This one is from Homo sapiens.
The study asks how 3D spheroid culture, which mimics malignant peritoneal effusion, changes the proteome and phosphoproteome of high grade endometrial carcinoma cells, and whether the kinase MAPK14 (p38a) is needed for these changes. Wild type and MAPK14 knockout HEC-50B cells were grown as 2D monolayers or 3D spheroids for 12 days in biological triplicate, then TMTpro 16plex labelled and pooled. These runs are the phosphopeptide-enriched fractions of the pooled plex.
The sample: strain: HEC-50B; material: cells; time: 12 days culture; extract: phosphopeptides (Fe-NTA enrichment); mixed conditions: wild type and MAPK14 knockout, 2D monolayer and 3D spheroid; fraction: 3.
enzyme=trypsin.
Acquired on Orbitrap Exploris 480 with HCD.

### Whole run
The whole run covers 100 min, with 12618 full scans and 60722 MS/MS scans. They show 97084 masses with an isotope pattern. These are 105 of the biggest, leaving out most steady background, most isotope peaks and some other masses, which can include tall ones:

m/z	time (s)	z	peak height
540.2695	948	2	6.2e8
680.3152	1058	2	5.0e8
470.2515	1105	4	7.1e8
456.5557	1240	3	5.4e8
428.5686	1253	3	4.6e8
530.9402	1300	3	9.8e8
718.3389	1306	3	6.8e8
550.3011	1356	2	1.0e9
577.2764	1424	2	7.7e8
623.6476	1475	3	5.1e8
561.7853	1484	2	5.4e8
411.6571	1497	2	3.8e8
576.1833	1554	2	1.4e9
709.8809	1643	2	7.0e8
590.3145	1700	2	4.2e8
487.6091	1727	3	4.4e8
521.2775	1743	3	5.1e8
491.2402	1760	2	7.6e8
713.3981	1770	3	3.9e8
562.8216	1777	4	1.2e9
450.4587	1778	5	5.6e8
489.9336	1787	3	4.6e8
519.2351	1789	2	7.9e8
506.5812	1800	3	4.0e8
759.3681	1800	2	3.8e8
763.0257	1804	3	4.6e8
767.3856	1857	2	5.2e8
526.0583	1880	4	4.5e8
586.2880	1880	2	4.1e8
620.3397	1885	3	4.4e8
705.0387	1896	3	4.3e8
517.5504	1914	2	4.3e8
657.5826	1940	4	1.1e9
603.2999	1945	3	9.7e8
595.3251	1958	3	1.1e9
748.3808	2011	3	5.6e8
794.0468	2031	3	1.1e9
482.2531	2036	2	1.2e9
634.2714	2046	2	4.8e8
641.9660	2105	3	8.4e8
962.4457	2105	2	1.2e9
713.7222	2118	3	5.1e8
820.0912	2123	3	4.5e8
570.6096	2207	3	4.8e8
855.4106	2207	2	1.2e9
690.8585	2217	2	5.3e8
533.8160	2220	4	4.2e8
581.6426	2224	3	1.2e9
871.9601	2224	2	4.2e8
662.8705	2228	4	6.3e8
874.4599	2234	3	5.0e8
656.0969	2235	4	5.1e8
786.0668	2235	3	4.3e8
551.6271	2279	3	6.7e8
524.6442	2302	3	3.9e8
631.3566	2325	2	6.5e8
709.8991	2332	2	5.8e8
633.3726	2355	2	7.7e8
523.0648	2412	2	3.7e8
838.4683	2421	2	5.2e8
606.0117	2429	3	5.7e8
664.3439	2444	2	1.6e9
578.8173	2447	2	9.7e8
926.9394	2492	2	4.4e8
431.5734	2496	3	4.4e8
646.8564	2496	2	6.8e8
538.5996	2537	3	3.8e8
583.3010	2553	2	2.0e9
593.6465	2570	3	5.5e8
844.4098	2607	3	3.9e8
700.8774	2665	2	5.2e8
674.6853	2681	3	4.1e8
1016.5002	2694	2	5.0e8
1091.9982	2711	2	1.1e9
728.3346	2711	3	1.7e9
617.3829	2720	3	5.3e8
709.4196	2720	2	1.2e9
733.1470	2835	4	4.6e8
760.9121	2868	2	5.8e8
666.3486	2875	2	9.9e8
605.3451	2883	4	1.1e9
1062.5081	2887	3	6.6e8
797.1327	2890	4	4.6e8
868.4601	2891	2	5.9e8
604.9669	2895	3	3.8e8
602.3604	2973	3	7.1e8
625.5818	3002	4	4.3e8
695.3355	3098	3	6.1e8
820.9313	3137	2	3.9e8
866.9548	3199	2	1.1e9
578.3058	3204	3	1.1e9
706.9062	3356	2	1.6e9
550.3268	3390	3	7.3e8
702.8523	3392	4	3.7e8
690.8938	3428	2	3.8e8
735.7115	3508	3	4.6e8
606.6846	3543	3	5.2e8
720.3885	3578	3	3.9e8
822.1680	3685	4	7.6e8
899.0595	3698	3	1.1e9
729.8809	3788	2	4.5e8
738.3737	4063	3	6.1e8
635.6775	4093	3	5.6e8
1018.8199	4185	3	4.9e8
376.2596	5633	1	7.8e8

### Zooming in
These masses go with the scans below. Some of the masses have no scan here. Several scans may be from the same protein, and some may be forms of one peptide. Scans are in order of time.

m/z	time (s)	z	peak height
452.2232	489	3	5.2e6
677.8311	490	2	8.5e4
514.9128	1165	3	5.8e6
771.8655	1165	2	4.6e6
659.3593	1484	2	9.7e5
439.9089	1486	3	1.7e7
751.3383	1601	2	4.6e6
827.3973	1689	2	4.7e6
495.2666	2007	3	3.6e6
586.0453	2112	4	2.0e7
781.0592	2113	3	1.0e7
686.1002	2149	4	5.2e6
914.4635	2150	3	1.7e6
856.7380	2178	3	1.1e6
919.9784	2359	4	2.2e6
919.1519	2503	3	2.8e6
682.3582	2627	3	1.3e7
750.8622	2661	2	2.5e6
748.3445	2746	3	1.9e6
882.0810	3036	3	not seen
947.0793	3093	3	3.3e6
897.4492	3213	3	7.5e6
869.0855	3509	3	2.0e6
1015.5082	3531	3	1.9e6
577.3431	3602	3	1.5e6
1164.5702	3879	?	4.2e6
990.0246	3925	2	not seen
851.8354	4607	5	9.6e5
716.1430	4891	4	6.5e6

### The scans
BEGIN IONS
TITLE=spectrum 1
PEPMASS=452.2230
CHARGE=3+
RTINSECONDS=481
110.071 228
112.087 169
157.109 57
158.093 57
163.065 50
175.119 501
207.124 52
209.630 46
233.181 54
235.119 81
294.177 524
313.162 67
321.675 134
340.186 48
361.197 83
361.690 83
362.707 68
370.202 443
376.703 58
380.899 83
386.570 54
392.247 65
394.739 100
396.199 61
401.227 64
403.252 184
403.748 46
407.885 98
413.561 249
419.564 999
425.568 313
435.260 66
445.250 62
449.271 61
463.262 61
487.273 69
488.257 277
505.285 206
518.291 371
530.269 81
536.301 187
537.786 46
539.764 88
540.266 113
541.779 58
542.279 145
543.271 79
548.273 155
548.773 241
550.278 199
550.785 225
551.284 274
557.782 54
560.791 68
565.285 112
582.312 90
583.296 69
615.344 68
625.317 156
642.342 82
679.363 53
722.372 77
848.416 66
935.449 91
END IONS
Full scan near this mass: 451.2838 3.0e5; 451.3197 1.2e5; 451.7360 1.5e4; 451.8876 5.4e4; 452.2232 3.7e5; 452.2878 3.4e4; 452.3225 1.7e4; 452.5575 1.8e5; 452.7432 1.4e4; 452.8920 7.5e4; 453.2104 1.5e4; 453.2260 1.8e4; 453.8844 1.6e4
Peak annotations: 175.119 is y1+ +R; 209.630 is y3++ +SR; 505.285 is y4+ +S; 642.342 is y5+ +H; 321.675 is y5++; 370.202 is y6++ +P; 392.247 is b1+ +[+304.2071]-S; 449.271 is b2+ +G; 157.109 is y1-H2O+; 158.093 is y1-NH3+; 401.227 is y3-NH3+; 487.273 is y4-H2O+; 488.257 is y4-NH3+; 625.317 is y5-NH3+; 313.162 is y5-NH3++; 722.372 is y6-NH3+; 361.197 is y6-H2O++; 361.690 is y6-NH3++; 518.291 is b3-H3PO4+; 615.344 is b4-H3PO4+; 376.703 is b5-H3PO4++; 419.564 is precursor-H3PO4+++; 207.124 is int PH-CO; 235.119 is int PH; 565.285 is int PHSSR; 110.071 is immonium H; 112.087 is immonium R-NH3
Plausible peptides:
1. [+304.2071]-SGS[+79.9663]PHSSRR 0.99
Protein: Dedicator of cytokinesis protein 6 (DOCK6, Q96HP0)

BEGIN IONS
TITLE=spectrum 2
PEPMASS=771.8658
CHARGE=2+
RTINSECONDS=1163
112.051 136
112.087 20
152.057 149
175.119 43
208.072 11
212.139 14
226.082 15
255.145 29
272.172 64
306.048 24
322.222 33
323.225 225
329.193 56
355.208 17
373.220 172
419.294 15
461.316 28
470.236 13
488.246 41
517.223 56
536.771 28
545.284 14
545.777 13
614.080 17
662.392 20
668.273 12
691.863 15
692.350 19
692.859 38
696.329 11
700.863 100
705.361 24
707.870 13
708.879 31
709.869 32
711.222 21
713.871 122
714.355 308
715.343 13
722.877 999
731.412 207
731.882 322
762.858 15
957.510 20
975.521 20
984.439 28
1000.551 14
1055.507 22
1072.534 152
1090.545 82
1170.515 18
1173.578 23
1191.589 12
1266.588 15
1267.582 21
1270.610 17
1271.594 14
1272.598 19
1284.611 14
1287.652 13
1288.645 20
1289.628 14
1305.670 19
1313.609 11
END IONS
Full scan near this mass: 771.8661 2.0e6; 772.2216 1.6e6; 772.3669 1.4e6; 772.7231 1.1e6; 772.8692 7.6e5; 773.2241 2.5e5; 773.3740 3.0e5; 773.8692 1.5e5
Peak annotations: 175.119 is y1+ +R; 272.172 is y2+ +P; 373.220 is y3+ +T; 488.246 is y4+ +D; 461.316 is b1+ +[+304.2071]-R; 662.392 is b4+ +GSG; 1170.515 is b8+; 255.145 is y2-NH3+; 355.208 is y3-H2O+; 470.236 is y4-H2O+; 696.329 is y6-H2O+; 984.439 is y10-H3PO4+; 731.412 is b5-H3PO4+; 957.510 is b7-H3PO4+; 1072.534 is b8-H3PO4+; 536.771 is b8-H3PO4++; 1173.578 is b9-H3PO4+; 722.877 is precursor-H3PO4++; 762.858 is precursor-H2O++; 112.087 is immonium R-NH3
Plausible peptides:
1. [+304.2071]-RGSGS[+79.9663]PEDTPR 0.99
Protein: Dedicator of cytokinesis protein 6 (DOCK6, Q96HP0)

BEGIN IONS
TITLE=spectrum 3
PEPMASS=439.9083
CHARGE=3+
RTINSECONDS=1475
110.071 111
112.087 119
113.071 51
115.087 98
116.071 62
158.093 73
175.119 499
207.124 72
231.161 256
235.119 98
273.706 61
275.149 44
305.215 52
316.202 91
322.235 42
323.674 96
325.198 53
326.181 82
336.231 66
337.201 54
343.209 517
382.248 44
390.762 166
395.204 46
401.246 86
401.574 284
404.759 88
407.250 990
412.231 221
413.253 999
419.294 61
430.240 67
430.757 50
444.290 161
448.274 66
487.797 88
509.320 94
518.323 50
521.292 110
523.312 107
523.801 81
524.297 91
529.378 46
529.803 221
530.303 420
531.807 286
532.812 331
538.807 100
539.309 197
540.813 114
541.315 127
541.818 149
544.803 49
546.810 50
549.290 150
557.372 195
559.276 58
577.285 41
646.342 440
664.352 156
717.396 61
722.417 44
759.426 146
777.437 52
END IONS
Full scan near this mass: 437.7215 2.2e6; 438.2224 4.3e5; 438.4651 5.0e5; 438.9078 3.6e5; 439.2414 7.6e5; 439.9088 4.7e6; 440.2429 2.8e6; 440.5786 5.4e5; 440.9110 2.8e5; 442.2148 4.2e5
Peak annotations: 175.119 is y1+ +R; 343.209 is y3+ +PA; 231.161 is b1++ +[+304.2071]-R; 336.231 is b3++ +IP; 404.759 is b4++ +H; 158.093 is y1-NH3+; 325.198 is y3-H2O+; 326.181 is y3-NH3+; 412.231 is y4-H3PO4+; 549.290 is y5-H3PO4+; 275.149 is y5-H3PO4++; 646.342 is y6-H3PO4+; 323.674 is y6-H3PO4++; 759.426 is y7-H3PO4+; 557.372 is b2-NH3+; 487.797 is b6-H3PO4++; 523.312 is b7-H3PO4++; 407.250 is precursor-H3PO4+++; 207.124 is int PH-CO; 235.119 is int PH; 110.071 is immonium H; 112.087 is immonium R-NH3; 305.215 is tag ion
Plausible peptides:
1. [+304.2071]-RIPHS[+79.9663]PAR 0.99
Protein: Liprin-alpha-1 (PPFIA1, Q13136)

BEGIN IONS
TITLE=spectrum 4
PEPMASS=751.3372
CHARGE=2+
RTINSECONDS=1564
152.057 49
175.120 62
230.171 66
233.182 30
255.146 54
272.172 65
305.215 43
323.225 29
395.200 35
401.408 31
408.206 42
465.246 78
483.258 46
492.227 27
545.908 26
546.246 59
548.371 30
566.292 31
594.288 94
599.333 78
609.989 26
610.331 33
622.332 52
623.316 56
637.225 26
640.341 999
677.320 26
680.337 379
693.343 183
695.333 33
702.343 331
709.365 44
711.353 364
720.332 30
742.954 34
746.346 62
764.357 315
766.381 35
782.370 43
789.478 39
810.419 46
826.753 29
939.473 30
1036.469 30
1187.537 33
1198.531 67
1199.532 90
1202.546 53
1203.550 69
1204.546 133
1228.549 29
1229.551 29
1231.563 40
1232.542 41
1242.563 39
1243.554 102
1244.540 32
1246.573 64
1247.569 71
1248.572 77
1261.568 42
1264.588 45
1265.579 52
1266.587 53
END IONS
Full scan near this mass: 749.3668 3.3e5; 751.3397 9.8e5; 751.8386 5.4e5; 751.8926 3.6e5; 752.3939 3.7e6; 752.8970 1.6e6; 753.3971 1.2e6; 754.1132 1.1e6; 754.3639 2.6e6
Peak annotations: 175.120 is y1+ +R; 272.172 is y2+ +P; 640.341 is y6+; 465.246 is b1+ +[+304.2071]-C[+57.0215]; 594.288 is b2+ +E; 695.333 is b3+ +T; 255.146 is y2-NH3+; 622.332 is y6-H2O+; 623.316 is y6-NH3+; 709.365 is y7-H3PO4+; 810.419 is y8-H3PO4+; 677.320 is b3-H2O+; 764.357 is b4-H3PO4+; 566.292 is a2+; 702.343 is precursor-H3PO4++; 305.215 is tag ion
Plausible peptides:
1. [+304.2071]-C[+57.0215]ETS[+79.9663]PPSSPR 0.95
Protein: Liprin-alpha-1 (PPFIA1, Q13136) (or a close relative)

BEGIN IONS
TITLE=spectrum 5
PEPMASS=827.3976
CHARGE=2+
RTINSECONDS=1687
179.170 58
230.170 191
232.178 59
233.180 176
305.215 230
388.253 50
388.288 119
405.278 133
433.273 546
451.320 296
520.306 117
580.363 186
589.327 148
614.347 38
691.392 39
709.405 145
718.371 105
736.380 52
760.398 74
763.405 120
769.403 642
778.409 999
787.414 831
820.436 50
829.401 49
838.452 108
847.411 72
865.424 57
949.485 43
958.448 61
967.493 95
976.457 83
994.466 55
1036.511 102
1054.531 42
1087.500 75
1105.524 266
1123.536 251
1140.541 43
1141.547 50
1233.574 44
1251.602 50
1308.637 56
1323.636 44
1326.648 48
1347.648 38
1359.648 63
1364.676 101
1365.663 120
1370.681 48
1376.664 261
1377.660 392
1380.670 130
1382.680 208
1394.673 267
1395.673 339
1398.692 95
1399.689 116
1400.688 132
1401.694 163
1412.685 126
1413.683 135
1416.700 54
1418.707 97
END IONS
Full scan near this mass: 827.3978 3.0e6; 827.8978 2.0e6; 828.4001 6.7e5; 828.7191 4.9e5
Peak annotations: 451.320 is y1+ +K[+304.2071]; 580.363 is y2+ +E; 709.405 is y3+ +E; 838.452 is y4+ +E; 967.493 is y5+ +E; 433.273 is b1+ +[+304.2071]-Q; 520.306 is b2+ +S; 691.392 is y3-H2O+; 820.436 is y4-H2O+; 949.485 is y5-H2O+; 1036.511 is y6-H3PO4+; 1123.536 is y7-H3PO4+; 589.327 is b3-H3PO4+; 718.371 is b4-H3PO4+; 847.411 is b5-H3PO4+; 976.457 is b6-H3PO4+; 405.278 is a1+; 778.409 is precursor-H3PO4++; 305.215 is tag ion
Plausible peptides:
1. [+304.2071]-QSS[+79.9663]EEEEK[+304.2071] 0.98
Protein: Zinc transporter SLC39A7 (SLC39A7, Q92504)

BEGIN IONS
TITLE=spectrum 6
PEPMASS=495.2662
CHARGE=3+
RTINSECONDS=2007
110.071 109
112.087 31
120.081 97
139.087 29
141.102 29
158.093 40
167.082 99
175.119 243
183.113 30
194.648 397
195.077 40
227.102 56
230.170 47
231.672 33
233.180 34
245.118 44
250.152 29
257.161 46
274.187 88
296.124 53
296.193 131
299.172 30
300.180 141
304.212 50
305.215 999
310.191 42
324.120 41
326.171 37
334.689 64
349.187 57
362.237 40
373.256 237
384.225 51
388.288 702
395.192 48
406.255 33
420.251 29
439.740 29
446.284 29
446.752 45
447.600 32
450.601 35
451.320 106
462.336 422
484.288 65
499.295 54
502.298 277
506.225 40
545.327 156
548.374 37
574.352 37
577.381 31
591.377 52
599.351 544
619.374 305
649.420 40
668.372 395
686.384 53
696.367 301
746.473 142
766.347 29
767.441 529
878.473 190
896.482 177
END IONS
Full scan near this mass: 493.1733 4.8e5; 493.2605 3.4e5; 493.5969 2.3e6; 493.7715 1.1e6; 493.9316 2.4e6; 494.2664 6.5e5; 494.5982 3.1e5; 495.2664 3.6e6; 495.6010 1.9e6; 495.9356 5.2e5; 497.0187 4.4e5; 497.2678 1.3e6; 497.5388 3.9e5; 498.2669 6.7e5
Peak annotations: none made
Plausible peptides: unassigned

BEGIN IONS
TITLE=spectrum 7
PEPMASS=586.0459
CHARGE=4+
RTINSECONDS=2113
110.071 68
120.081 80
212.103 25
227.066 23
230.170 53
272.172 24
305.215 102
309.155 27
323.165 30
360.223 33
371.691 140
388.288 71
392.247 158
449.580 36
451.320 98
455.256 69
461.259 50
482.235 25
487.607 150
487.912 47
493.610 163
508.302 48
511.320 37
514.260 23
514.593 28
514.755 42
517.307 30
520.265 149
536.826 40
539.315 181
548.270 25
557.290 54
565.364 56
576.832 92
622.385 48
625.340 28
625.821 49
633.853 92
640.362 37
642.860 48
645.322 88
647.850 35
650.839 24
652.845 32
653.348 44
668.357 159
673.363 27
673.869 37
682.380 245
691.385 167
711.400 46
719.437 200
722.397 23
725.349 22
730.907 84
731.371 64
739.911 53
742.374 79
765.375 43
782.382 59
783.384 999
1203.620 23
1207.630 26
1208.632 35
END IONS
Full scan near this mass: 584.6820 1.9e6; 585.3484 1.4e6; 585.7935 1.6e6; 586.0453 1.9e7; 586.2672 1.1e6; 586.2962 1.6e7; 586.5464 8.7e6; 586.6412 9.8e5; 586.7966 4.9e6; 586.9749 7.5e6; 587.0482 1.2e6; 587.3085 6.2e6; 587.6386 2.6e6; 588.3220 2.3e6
Peak annotations: 451.320 is y1+ +K[+304.2071]; 565.364 is y2+ +N; 622.385 is y3+ +G; 719.437 is y4+ +P; 360.223 is y4++; 557.290 is y7++ +ARS[+79.9663]; 625.821 is y8++ +H; 731.371 is y10++ +PN; 487.912 is y10+++; 520.265 is y11+++ +P; 392.247 is b1+ +[+304.2071]-S; 539.315 is b2+ +F; 668.357 is b3+ +E; 783.384 is b4+ +D; 508.302 is y7-H3PO4++; 576.832 is y8-H3PO4++; 633.853 is y9-H3PO4++; 682.380 is y10-H3PO4++; 730.907 is y11-H3PO4++; 765.375 is b4-H2O+; 511.320 is a2+; 640.362 is a3+; 212.103 is int PN; 309.155 is int PPN; 110.071 is immonium H; 120.081 is immonium F; 305.215 is tag ion
Plausible peptides:
1. [+304.2071]-SFEDPPNHARS[+79.9663]PGNK[+304.2071] 0.99
Protein: DNA (cytosine-5)-methyltransferase 1 (DNMT1, P26358)

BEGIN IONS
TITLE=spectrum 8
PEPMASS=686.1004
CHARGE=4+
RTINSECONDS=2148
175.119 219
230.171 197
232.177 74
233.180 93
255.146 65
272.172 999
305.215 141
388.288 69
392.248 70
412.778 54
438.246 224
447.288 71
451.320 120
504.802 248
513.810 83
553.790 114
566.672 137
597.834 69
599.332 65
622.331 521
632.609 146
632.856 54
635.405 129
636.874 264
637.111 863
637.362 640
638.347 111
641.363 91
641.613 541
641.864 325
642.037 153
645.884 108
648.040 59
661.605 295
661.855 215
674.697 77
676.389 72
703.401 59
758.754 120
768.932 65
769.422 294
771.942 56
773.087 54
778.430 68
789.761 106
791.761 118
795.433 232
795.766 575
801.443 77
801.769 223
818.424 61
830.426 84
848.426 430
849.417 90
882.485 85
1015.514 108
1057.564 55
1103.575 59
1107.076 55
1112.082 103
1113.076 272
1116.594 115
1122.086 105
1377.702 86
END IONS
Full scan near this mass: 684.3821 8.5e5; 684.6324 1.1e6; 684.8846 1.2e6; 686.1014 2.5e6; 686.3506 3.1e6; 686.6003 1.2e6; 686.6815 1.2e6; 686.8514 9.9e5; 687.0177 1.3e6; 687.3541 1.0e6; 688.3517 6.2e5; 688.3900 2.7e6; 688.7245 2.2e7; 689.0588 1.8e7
Peak annotations: 175.119 is y1+ +R; 272.172 is y2+ +P; 392.248 is b1+ +[+304.2071]-S; 412.778 is b2++ +K[+304.2071]; 553.790 is b4++ +S[+79.9663]D; 599.332 is b8+++; 674.697 is b10+++ +PE; 1103.575 is b12++ +PS; 255.146 is y2-NH3+; 438.246 is y4-H3PO4+; 622.331 is y6-H3PO4+; 848.426 is y8-H3PO4+; 676.389 is y10-H3PO4++; 769.422 is y12-H3PO4++; 447.288 is b3-H3PO4++; 504.802 is b4-H3PO4++; 597.834 is b6-H3PO4++; 661.605 is precursor-H3PO4++++; 305.215 is tag ion; 661.855 is precursor-H3PO4++++ M+1
Plausible peptides:
1. [+304.2071]-SK[+304.2071]S[+79.9663]DGEAK[+304.2071]PEPSPS[+79.9663]PR 0.90
2. [+304.2071]-SK[+304.2071]S[+79.9663]DGEAK[+304.2071]PEPS[+79.9663]PSPR 0.05
The fragments leave the site open.
Protein: DNA (cytosine-5)-methyltransferase 1 (DNMT1, P26358)

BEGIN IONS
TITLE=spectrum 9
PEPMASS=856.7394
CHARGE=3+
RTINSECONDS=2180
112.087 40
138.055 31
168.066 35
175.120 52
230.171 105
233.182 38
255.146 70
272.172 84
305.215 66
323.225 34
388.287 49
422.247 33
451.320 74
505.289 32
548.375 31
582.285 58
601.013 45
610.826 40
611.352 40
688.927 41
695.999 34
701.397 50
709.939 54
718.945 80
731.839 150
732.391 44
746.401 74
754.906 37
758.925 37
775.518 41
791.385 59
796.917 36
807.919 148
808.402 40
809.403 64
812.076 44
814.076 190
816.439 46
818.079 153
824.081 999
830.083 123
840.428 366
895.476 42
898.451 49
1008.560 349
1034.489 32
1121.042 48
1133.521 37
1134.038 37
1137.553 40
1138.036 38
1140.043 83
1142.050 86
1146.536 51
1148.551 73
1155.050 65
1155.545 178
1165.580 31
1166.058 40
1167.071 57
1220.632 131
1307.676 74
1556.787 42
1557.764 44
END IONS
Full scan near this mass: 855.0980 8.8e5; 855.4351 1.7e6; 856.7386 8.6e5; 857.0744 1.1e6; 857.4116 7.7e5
Peak annotations: 175.120 is y1+ +R; 272.172 is y2+ +P; 701.397 is y6+; 895.476 is y8+ +GH; 1008.560 is y9+ +L; 1220.632 is y11+ +PD; 610.826 is y11++; 1307.676 is y12+ +S; 732.391 is y13++ +R; 796.917 is y14++ +E; 840.428 is y15++ +S; 255.146 is y2-NH3+; 791.385 is b5-H3PO4+; 582.285 is b8-H3PO4++; 731.839 is b11-H3PO4++; 824.081 is precursor-H3PO4+++; 112.087 is immonium R-NH3; 305.215 is tag ion
Plausible peptides:
1. [+304.2071]-T[+79.9663]NSSDSERSPDLGHSTQIPR 0.50
2. [+304.2071]-TNSS[+79.9663]DSERSPDLGHSTQIPR 0.20
3. [+304.2071]-TNS[+79.9663]SDSERSPDLGHSTQIPR 0.20
4. [+304.2071]-TNSSDS[+79.9663]ERSPDLGHSTQIPR 0.05
The fragments leave the site open.
Protein: Phosphofurin acidic cluster sorting protein 1 (PACS1, Q6VY07)

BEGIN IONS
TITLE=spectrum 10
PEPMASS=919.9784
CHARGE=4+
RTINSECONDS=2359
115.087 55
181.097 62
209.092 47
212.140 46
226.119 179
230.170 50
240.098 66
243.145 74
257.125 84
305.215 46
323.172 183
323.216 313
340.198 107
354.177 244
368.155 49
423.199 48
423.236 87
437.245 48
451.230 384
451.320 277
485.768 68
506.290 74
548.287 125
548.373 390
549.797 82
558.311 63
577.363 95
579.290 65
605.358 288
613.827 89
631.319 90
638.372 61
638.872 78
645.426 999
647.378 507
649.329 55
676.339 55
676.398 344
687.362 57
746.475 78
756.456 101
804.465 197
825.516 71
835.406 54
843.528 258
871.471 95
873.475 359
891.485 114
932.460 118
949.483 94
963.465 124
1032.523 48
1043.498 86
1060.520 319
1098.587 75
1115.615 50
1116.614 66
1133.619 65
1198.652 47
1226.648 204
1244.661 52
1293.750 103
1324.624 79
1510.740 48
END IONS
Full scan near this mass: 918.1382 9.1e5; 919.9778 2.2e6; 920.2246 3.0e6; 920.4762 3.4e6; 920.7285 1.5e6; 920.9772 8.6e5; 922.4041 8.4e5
Peak annotations: 451.320 is y1+ +K[+304.2071]; 548.373 is y2+ +P; 645.426 is y3+ +P; 323.216 is y3++; 746.475 is y4+ +T; 843.528 is y5+ +P; 1293.750 is y9+; 647.378 is y9++; 506.290 is b3+ +[+304.2071]-GSG; 605.358 is b4+ +V; 676.398 is b5+ +A; 1324.624 is b10+; 825.516 is y5-H2O+; 638.372 is y9-H2O++; 873.475 is b7-H3PO4+; 1098.587 is b9-H3PO4+; 1226.648 is b10-H3PO4+; 577.363 is a4+; 226.119 is int PQ; 257.125 is int QQ; 323.172 is int QPP; 354.177 is int PQQ; 451.230 is int PQQP; 548.287 is int PQQPP; 579.290 is int PPQQQ; 649.329 is int PPQQPT; 676.339 is int PPPQQQ; 305.215 is tag ion; 638.872 is y9-H2O++ M+1
Plausible peptides:
1. [+304.2071]-GSGVAQS[+79.9663]PQQPPPQQQQQQPPQQPTPPK[+304.2071] 0.90
Protein: Phosphofurin acidic cluster sorting protein 1 (PACS1, Q6VY07)

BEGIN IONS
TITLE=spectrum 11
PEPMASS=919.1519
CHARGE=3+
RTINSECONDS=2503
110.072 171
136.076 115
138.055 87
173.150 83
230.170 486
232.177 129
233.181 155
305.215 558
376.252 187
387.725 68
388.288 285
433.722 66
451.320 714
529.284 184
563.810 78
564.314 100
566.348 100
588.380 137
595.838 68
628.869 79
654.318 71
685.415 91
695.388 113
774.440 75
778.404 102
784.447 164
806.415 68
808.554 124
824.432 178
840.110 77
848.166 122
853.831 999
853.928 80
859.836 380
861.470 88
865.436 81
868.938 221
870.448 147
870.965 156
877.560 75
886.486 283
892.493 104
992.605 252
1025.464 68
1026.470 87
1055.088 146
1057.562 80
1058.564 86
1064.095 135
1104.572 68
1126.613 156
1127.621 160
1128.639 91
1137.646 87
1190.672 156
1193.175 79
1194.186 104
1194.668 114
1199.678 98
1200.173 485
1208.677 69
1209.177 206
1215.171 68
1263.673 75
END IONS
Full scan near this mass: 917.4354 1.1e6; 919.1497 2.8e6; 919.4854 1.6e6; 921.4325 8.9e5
Peak annotations: 451.320 is y1+ +K[+304.2071]; 566.348 is y2+ +D; 695.388 is y3+ +E; 824.432 is y4+ +E; 628.869 is y5++ +K[+304.2071]; 685.415 is y6++ +I; 376.252 is b1+ +[+304.2071]-A; 808.554 is b2+ +K[+304.2071]; 806.415 is y4-H2O+; 784.447 is y8-H3PO4++; 992.605 is b4-H3PO4+; 886.486 is precursor-H3PO4+++; 305.215 is tag ion
Plausible peptides:
1. [+304.2071]-AK[+304.2071]S[+79.9663]DES[+79.9663]IK[+304.2071]EEDK[+304.2071] 0.99
Protein: DNA (cytosine-5)-methyltransferase 1 (DNMT1, P26358)

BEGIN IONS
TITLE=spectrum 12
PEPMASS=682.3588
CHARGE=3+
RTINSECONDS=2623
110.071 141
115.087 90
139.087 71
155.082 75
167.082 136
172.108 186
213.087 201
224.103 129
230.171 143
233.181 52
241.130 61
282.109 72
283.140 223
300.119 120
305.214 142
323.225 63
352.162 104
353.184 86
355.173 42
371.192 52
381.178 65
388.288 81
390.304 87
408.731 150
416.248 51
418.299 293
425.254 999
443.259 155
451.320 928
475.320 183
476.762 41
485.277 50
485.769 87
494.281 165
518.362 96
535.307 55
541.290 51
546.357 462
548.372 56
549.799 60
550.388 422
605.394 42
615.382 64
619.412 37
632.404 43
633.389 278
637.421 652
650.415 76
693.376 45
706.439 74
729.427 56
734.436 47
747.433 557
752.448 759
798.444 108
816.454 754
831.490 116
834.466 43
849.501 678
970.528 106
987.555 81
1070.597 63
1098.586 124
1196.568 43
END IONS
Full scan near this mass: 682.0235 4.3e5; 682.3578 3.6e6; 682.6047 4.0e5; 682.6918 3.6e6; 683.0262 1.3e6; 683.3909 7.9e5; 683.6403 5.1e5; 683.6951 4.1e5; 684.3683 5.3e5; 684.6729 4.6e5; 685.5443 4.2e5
Peak annotations: none made
Plausible peptides: unidentified

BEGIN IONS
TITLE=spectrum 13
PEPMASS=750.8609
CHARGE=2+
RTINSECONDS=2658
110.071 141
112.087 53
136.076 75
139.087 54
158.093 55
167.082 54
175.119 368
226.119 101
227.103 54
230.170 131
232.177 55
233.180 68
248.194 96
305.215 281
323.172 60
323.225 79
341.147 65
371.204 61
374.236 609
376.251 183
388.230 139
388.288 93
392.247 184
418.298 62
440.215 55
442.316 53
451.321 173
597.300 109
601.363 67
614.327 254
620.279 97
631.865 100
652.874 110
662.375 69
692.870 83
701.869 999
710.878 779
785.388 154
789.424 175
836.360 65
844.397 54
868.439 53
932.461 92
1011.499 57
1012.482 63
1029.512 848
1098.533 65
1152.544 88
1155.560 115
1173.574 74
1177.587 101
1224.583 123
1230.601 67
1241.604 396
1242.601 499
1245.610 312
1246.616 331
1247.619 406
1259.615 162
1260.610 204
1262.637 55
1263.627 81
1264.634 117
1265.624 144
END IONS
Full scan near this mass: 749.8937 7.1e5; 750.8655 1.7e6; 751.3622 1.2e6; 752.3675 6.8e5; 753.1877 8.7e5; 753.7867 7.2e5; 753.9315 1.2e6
Peak annotations: 175.119 is y1+ +R; 388.230 is y3+ +NV; 614.327 is y5+ +PE; 785.388 is y7+ +GN; 932.461 is y8+ +F; 1029.512 is y9+ +P; 158.093 is y1-NH3+; 371.204 is y3-NH3+; 597.300 is y5-NH3+; 1011.499 is y9-H2O+; 1012.482 is y9-NH3+; 789.424 is b5-H3PO4+; 701.869 is precursor-H3PO4++; 341.147 is int NPE; 440.215 is int PENV; 112.087 is immonium R-NH3; 305.215 is tag ion
Plausible peptides:
1. [+304.2071]-S[+79.9663]PFGNPENVR 0.99
Protein: Dedicator of cytokinesis protein 6 (DOCK6, Q96HP0)

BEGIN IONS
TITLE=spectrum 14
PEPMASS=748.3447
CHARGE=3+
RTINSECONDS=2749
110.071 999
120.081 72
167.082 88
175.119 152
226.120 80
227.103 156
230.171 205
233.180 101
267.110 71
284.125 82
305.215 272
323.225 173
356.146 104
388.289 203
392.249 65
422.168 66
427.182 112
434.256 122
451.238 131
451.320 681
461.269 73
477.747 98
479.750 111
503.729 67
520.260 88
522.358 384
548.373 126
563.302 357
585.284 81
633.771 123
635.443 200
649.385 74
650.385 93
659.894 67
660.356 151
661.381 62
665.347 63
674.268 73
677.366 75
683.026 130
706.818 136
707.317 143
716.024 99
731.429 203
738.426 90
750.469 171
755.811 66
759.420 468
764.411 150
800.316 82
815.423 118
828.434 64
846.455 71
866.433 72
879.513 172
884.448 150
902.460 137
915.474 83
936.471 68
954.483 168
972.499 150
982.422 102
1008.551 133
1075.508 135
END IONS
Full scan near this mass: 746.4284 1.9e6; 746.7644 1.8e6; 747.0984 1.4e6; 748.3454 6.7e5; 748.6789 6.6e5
Peak annotations: 451.320 is y1+ +K[+304.2071]; 522.358 is y2+ +A; 635.443 is y3+ +L; 750.469 is y4+ +D; 879.513 is y5+ +E; 1008.551 is y6+ +E; 392.249 is b1+ +[+304.2071]-S; 674.268 is b3+ +S[+79.9663]D; 461.269 is b2-H3PO4+; 800.316 is b5-H3PO4+; 633.771 is b9-H3PO4++; 755.811 is b11-H3PO4++; 110.071 is immonium H; 305.215 is tag ion
Plausible peptides:
1. [+304.2071]-SS[+79.9663]DGS[+79.9663]LSHEEDLAK[+304.2071] 0.70
2. [+304.2071]-SS[+79.9663]DGSLS[+79.9663]HEEDLAK[+304.2071] 0.25
The fragments leave the site open.
Protein: Liprin-alpha-1 (PPFIA1, Q13136)

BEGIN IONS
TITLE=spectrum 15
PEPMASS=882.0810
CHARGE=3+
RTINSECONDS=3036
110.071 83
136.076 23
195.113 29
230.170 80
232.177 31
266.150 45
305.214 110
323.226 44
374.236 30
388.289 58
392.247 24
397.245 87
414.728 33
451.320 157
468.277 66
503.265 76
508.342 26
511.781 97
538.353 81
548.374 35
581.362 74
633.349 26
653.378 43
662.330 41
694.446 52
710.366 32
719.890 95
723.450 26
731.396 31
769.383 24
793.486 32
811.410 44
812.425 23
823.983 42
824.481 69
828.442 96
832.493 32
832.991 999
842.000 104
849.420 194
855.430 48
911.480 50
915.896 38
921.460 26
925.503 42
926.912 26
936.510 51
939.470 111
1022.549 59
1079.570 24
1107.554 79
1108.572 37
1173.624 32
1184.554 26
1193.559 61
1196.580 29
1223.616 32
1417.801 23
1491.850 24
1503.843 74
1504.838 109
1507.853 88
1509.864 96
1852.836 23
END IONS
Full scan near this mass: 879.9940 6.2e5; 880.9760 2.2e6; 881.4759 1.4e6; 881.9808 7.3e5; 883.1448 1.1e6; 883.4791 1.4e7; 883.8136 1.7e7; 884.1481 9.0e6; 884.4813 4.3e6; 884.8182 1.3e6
Peak annotations: 451.320 is y1+ +K[+304.2071]; 793.486 is y4+ +GER; 397.245 is y4++; 1022.549 is y6+ +ND; 511.781 is y6++; 662.330 is y9++ +EGD; 468.277 is b1+ +[+304.2071]-Y; 581.362 is b2+ +L; 694.446 is b3+ +L; 503.265 is y6-NH3++; 926.912 is y14-H3PO4++; 1223.616 is b8-H3PO4+; 849.420 is precursor-H3PO4+++; 136.076 is immonium Y; 305.214 is tag ion
Plausible peptides:
1. [+304.2071]-YLLS[+79.9663]ESEDEGDNDGERK[+304.2071] 0.50
2. [+304.2071]-YLLSES[+79.9663]EDEGDNDGERK[+304.2071] 0.45
The fragments leave the site open.
Protein: U3 small nucleolar RNA-associated protein 14 homolog A (UTP14A, Q9BVJ6)

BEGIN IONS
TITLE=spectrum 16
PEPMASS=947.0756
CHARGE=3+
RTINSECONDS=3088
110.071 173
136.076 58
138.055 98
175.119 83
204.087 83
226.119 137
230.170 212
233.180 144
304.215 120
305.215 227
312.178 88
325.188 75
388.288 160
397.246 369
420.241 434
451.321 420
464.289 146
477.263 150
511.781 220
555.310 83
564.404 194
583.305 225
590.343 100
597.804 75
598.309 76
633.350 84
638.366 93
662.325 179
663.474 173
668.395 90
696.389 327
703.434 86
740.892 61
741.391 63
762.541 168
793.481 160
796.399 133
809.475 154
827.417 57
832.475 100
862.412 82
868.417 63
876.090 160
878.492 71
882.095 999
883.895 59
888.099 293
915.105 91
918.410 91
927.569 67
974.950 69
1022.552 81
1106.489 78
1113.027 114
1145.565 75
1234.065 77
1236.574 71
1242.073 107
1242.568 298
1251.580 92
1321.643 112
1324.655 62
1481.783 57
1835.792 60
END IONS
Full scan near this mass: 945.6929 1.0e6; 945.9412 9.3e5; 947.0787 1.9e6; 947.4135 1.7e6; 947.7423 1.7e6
Peak annotations: 451.321 is y1+ +K[+304.2071]; 304.215 is y2++ +R; 793.481 is y4+ +GE; 397.246 is y4++; 1022.552 is y6+ +ND; 511.781 is y6++; 597.804 is y8++ +GD; 662.325 is y9++ +E; 420.241 is b1+ +[+304.2071]-D; 583.305 is b2+ +Y; 696.389 is b3+ +L; 809.475 is b4+ +L; 878.492 is b5-H3PO4+; 555.310 is a2+; 668.395 is a3+; 136.076 is immonium Y; 305.215 is tag ion; 598.309 is y8++ M+1
Plausible peptides:
1. [+304.2071]-DYLLS[+79.9663]ES[+79.9663]EDEGDNDGERK[+304.2071] 0.99
Protein: U3 small nucleolar RNA-associated protein 14 homolog A (UTP14A, Q9BVJ6)

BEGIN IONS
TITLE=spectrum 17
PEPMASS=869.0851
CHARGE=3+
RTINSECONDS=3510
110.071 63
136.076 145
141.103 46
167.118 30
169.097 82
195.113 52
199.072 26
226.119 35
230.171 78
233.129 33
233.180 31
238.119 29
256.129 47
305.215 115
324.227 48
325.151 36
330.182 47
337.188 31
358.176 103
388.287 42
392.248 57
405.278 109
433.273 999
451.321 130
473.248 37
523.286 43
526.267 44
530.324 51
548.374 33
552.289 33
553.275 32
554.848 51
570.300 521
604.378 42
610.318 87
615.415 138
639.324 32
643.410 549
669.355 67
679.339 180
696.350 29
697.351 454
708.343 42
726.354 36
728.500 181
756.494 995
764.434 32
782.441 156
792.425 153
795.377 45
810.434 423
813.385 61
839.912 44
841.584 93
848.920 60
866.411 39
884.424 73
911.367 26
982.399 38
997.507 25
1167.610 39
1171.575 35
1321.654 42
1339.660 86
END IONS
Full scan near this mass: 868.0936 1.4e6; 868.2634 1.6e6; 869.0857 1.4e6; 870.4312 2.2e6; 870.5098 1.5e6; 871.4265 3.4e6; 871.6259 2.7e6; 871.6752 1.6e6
Peak annotations: 473.248 is y5+; 570.300 is y6+ +P; 911.367 is y9+ +SSS[+79.9663]; 982.399 is y10+ +A; 392.248 is b1+ +[+304.2071]-S; 523.286 is b2+ +M; 610.318 is b3+ +S; 697.351 is b4+ +S; 810.434 is b5+ +I; 1167.610 is b8+ +PPY; 552.289 is y6-H2O+; 553.275 is y6-NH3+; 639.324 is y7-H3PO4+; 726.354 is y8-H3PO4+; 813.385 is y9-H3PO4+; 884.424 is y10-H3PO4+; 997.507 is y11-H3PO4+; 1171.575 is y13-H3PO4+; 1339.660 is y15-H3PO4+; 848.920 is y18-H3PO4++; 679.339 is b4-H2O+; 792.425 is b5-H2O+; 669.355 is a4+; 782.441 is a5+; 238.119 is int PAS-H2O; 256.129 is int PAS; 358.176 is int PPY; 526.267 is int PPYPA; 136.076 is immonium Y; 305.215 is tag ion
Plausible peptides:
1. [+304.2071]-SMSSIPPYPASSLASSS[+79.9663]PPGSGR isolated at M+1 0.85
2. [+304.2071]-SMSSIPPYPASSLASS[+79.9663]SPPGSGR isolated at M+1 0.10
The fragments leave the site open.
Protein: Liprin-alpha-1 (PPFIA1, Q13136)

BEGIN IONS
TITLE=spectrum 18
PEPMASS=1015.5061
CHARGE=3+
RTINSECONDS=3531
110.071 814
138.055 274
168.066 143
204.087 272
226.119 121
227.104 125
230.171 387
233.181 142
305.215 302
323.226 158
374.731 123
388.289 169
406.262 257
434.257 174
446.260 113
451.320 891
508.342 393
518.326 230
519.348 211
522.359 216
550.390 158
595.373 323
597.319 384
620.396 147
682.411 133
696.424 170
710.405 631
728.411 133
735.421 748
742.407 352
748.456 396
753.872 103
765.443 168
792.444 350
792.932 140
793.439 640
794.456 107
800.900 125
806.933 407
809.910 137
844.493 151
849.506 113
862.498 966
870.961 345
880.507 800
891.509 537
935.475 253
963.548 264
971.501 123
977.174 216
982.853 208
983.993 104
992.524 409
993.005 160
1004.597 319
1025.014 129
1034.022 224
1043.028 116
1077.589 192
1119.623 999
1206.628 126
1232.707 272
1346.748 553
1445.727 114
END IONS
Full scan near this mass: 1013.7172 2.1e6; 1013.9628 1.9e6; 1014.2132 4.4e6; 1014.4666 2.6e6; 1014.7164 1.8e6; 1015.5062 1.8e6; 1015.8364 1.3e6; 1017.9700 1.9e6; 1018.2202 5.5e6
Peak annotations: 451.320 is y1+ +K[+304.2071]; 508.342 is y2+ +G; 595.373 is y3+ +S; 696.424 is y4+ +T; 880.507 is y6+ +PS; 406.262 is b1+ +[+304.2071]-T; 519.348 is b2+ +L; 620.396 is b3+ +T; 735.421 is b4+ +D; 792.444 is b5+ +G; 891.509 is b6+ +V; 1004.597 is b7+ +L; 1119.623 is b8+ +D; 1232.707 is b9+ +I; 1346.748 is b10+ +N; 742.407 is b11++ +H; 806.933 is b12++ +E; 870.961 is b13++ +Q; 935.475 is b14++ +E; 765.443 is y5-H2O+; 862.498 is y6-H2O+; 963.548 is y7-H3PO4+; 1077.589 is y8-H3PO4+; 1206.628 is y9-H3PO4+; 800.900 is y12-H3PO4++; 983.993 is b15-NH3++; 1034.022 is b16-H3PO4++; 982.853 is precursor-H3PO4+++; 110.071 is immonium H; 305.215 is tag ion
Plausible peptides:
1. [+304.2071]-TLTDGVLDINHEQENT[+79.9663]PSTSGK[+304.2071] 0.55
2. [+304.2071]-TLTDGVLDINHEQENTPS[+79.9663]TSGK[+304.2071] 0.40
The fragments leave the site open.
Protein: Liprin-alpha-1 (PPFIA1, Q13136)

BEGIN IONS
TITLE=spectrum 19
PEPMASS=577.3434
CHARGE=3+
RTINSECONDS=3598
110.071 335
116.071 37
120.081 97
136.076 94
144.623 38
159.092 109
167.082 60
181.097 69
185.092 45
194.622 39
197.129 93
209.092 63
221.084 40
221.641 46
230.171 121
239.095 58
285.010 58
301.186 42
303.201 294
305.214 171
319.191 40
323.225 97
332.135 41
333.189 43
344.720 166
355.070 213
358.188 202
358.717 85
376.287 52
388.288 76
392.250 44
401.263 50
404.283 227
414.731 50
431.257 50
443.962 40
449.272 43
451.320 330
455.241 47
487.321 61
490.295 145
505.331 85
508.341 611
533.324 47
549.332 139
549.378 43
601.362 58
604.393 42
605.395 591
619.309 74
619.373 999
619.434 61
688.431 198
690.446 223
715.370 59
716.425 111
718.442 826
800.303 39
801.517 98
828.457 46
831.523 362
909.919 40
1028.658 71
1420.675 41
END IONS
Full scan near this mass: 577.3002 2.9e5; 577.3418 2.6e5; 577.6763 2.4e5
Peak annotations: 451.320 is y1+ +K[+304.2071]; 508.341 is y2+ +G; 605.395 is y3+ +P; 303.201 is y3++; 404.283 is b1+ +[+304.2071]-V; 505.331 is b2+ +T; 619.373 is b3+ +N; 718.442 is b4+ +V; 831.523 is b5+ +L; 688.431 is y4-H3PO4+; 344.720 is y4-H3PO4++; 801.517 is y5-H3PO4+; 401.263 is y5-H3PO4++; 487.321 is b2-H2O+; 601.362 is b3-H2O+; 376.287 is a1+; 690.446 is a4+; 305.214 is tag ion
Plausible peptides:
1. [+304.2071]-VTNVLIT[+79.9663]PGK[+304.2071] 0.99
Protein: Proline-rich protein 11 (PRR11, Q96HE9)

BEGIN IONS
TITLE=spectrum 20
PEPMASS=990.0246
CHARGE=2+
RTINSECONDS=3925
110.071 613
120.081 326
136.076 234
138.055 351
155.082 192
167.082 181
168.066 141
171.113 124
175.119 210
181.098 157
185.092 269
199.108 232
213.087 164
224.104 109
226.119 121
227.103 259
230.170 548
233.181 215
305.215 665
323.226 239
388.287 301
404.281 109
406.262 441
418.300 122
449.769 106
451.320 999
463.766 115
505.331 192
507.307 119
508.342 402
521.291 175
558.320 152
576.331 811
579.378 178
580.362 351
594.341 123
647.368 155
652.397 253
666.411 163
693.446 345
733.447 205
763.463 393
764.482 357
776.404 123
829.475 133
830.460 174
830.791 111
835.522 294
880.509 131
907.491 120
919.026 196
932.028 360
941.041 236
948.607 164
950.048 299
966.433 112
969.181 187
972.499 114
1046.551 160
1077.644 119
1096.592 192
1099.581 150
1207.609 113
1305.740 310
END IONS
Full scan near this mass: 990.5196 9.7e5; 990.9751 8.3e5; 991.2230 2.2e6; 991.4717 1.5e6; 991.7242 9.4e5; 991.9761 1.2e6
Peak annotations: 451.320 is y1+ +K[+304.2071]; 580.362 is y2+ +E; 693.446 is y3+ +L; 764.482 is y4+ +A; 835.522 is y5+ +A; 948.607 is y6+ +L; 1077.644 is y7+ +E; 1305.740 is y9+ +PM; 406.262 is b1+ +[+304.2071]-T; 507.307 is b2+ +T; 576.331 is b3-H3PO4+; 1046.551 is b7-H3PO4+; 941.041 is precursor-H3PO4++; 305.215 is tag ion
Plausible peptides:
1. [+304.2071]-TTS[+79.9663]PMELAALEK[+304.2071] 0.99
Protein: Phosphofurin acidic cluster sorting protein 1 (PACS1, Q6VY07)

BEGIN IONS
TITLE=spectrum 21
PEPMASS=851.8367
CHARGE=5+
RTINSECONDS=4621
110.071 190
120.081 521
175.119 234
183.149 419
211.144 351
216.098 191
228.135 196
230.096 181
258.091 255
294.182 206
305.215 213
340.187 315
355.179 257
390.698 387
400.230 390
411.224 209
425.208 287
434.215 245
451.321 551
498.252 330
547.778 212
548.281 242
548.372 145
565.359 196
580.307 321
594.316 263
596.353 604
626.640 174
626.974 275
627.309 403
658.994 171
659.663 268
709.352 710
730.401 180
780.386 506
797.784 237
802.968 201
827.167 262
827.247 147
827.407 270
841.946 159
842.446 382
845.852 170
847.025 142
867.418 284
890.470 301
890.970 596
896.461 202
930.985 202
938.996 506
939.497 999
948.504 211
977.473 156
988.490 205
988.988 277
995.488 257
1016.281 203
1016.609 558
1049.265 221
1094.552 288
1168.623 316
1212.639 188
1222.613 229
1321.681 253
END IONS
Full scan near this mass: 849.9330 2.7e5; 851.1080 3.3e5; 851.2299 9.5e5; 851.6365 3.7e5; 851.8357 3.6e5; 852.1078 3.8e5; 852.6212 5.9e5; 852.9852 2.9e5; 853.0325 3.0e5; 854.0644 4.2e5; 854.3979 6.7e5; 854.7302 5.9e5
Peak annotations: none made
Plausible peptides: no reliable match

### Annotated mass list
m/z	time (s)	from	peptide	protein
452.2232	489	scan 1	[+304.2071]-SGS[+79.9663]PHSSRR	DOCK6
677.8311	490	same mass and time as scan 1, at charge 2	[+304.2071]-SGS[+79.9663]PHSSRR	DOCK6
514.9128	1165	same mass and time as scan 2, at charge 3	[+304.2071]-RGSGS[+79.9663]PEDTPR	DOCK6
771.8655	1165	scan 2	[+304.2071]-RGSGS[+79.9663]PEDTPR	DOCK6
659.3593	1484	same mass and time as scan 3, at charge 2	[+304.2071]-RIPHS[+79.9663]PAR	PPFIA1
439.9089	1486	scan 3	[+304.2071]-RIPHS[+79.9663]PAR	PPFIA1
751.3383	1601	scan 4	[+304.2071]-C[+57.0215]ETS[+79.9663]PPSSPR	PPFIA1 (or a close relative)
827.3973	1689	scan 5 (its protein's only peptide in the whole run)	[+304.2071]-QSS[+79.9663]EEEEK[+304.2071]	SLC39A7 (rests on one peptide)
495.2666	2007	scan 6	unknown	-
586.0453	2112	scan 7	[+304.2071]-SFEDPPNHARS[+79.9663]PGNK[+304.2071]	DNMT1
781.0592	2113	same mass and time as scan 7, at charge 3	[+304.2071]-SFEDPPNHARS[+79.9663]PGNK[+304.2071]	DNMT1
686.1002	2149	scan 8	[+304.2071]-SK[+304.2071]S[+79.9663]DGEAK[+304.2071]PEPSPS[+79.9663]PR (site uncertain)	DNMT1
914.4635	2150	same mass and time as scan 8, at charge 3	[+304.2071]-SK[+304.2071]S[+79.9663]DGEAK[+304.2071]PEPSPS[+79.9663]PR (site uncertain)	DNMT1
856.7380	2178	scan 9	[+304.2071]-T[+79.9663]NSSDSERSPDLGHSTQIPR (site uncertain)	PACS1
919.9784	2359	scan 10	[+304.2071]-GSGVAQS[+79.9663]PQQPPPQQQQQQPPQQPTPPK[+304.2071]	PACS1
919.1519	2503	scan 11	[+304.2071]-AK[+304.2071]S[+79.9663]DES[+79.9663]IK[+304.2071]EEDK[+304.2071]	DNMT1
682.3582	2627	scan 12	unknown	-
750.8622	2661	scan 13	[+304.2071]-S[+79.9663]PFGNPENVR	DOCK6
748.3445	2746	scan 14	[+304.2071]-SS[+79.9663]DGS[+79.9663]LSHEEDLAK[+304.2071] (site uncertain)	PPFIA1
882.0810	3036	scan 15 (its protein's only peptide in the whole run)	[+304.2071]-YLLS[+79.9663]ESEDEGDNDGERK[+304.2071] (site uncertain)	UTP14A (rests on one peptide)
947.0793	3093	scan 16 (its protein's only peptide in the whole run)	[+304.2071]-DYLLS[+79.9663]ES[+79.9663]EDEGDNDGERK[+304.2071]	UTP14A (rests on one peptide)
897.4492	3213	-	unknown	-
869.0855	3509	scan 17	[+304.2071]-SMSSIPPYPASSLASSS[+79.9663]PPGSGR isolated at M+1 (site uncertain)	PPFIA1
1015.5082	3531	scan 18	[+304.2071]-TLTDGVLDINHEQENT[+79.9663]PSTSGK[+304.2071] (site uncertain)	PPFIA1
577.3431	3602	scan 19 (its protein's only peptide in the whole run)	[+304.2071]-VTNVLIT[+79.9663]PGK[+304.2071]	PRR11 (rests on one peptide)
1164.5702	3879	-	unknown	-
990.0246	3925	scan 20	[+304.2071]-TTS[+79.9663]PMELAALEK[+304.2071]	PACS1
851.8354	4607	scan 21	unknown	-
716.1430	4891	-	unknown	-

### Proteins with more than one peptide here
- Scans 1, 2 and 13: 3 peptides of Dedicator of cytokinesis protein 6 (DOCK6, Q96HP0). These scans cover residues 30-38, 174-184 and 1343-1352 of its 2047 residues.
- Scans 3, 4, 14, 17 and 18: 5 peptides of Liprin-alpha-1 (PPFIA1, Q13136). These scans cover residues 215-236, 238-251, 677-699, 704-711 and 738-747 of its 1202 residues. 1 of the peptides could also come from a close relative.
- Scans 7, 8 and 11: 3 peptides of DNA (cytosine-5)-methyltransferase 1 (DNMT1, P26358). These scans cover residues 141-156, 187-198 and 1095-1109 of its 1616 residues.
- Scans 9, 10 and 20: 3 peptides of Phosphofurin acidic cluster sorting protein 1 (PACS1, Q6VY07). These scans cover residues 22-49, 428-439 and 526-545 of its 963 residues.
- Scans 15 and 16: 2 peptides of U3 small nucleolar RNA-associated protein 14 homolog A (UTP14A, Q9BVJ6). These scans cover residues 25-42 of its 771 residues.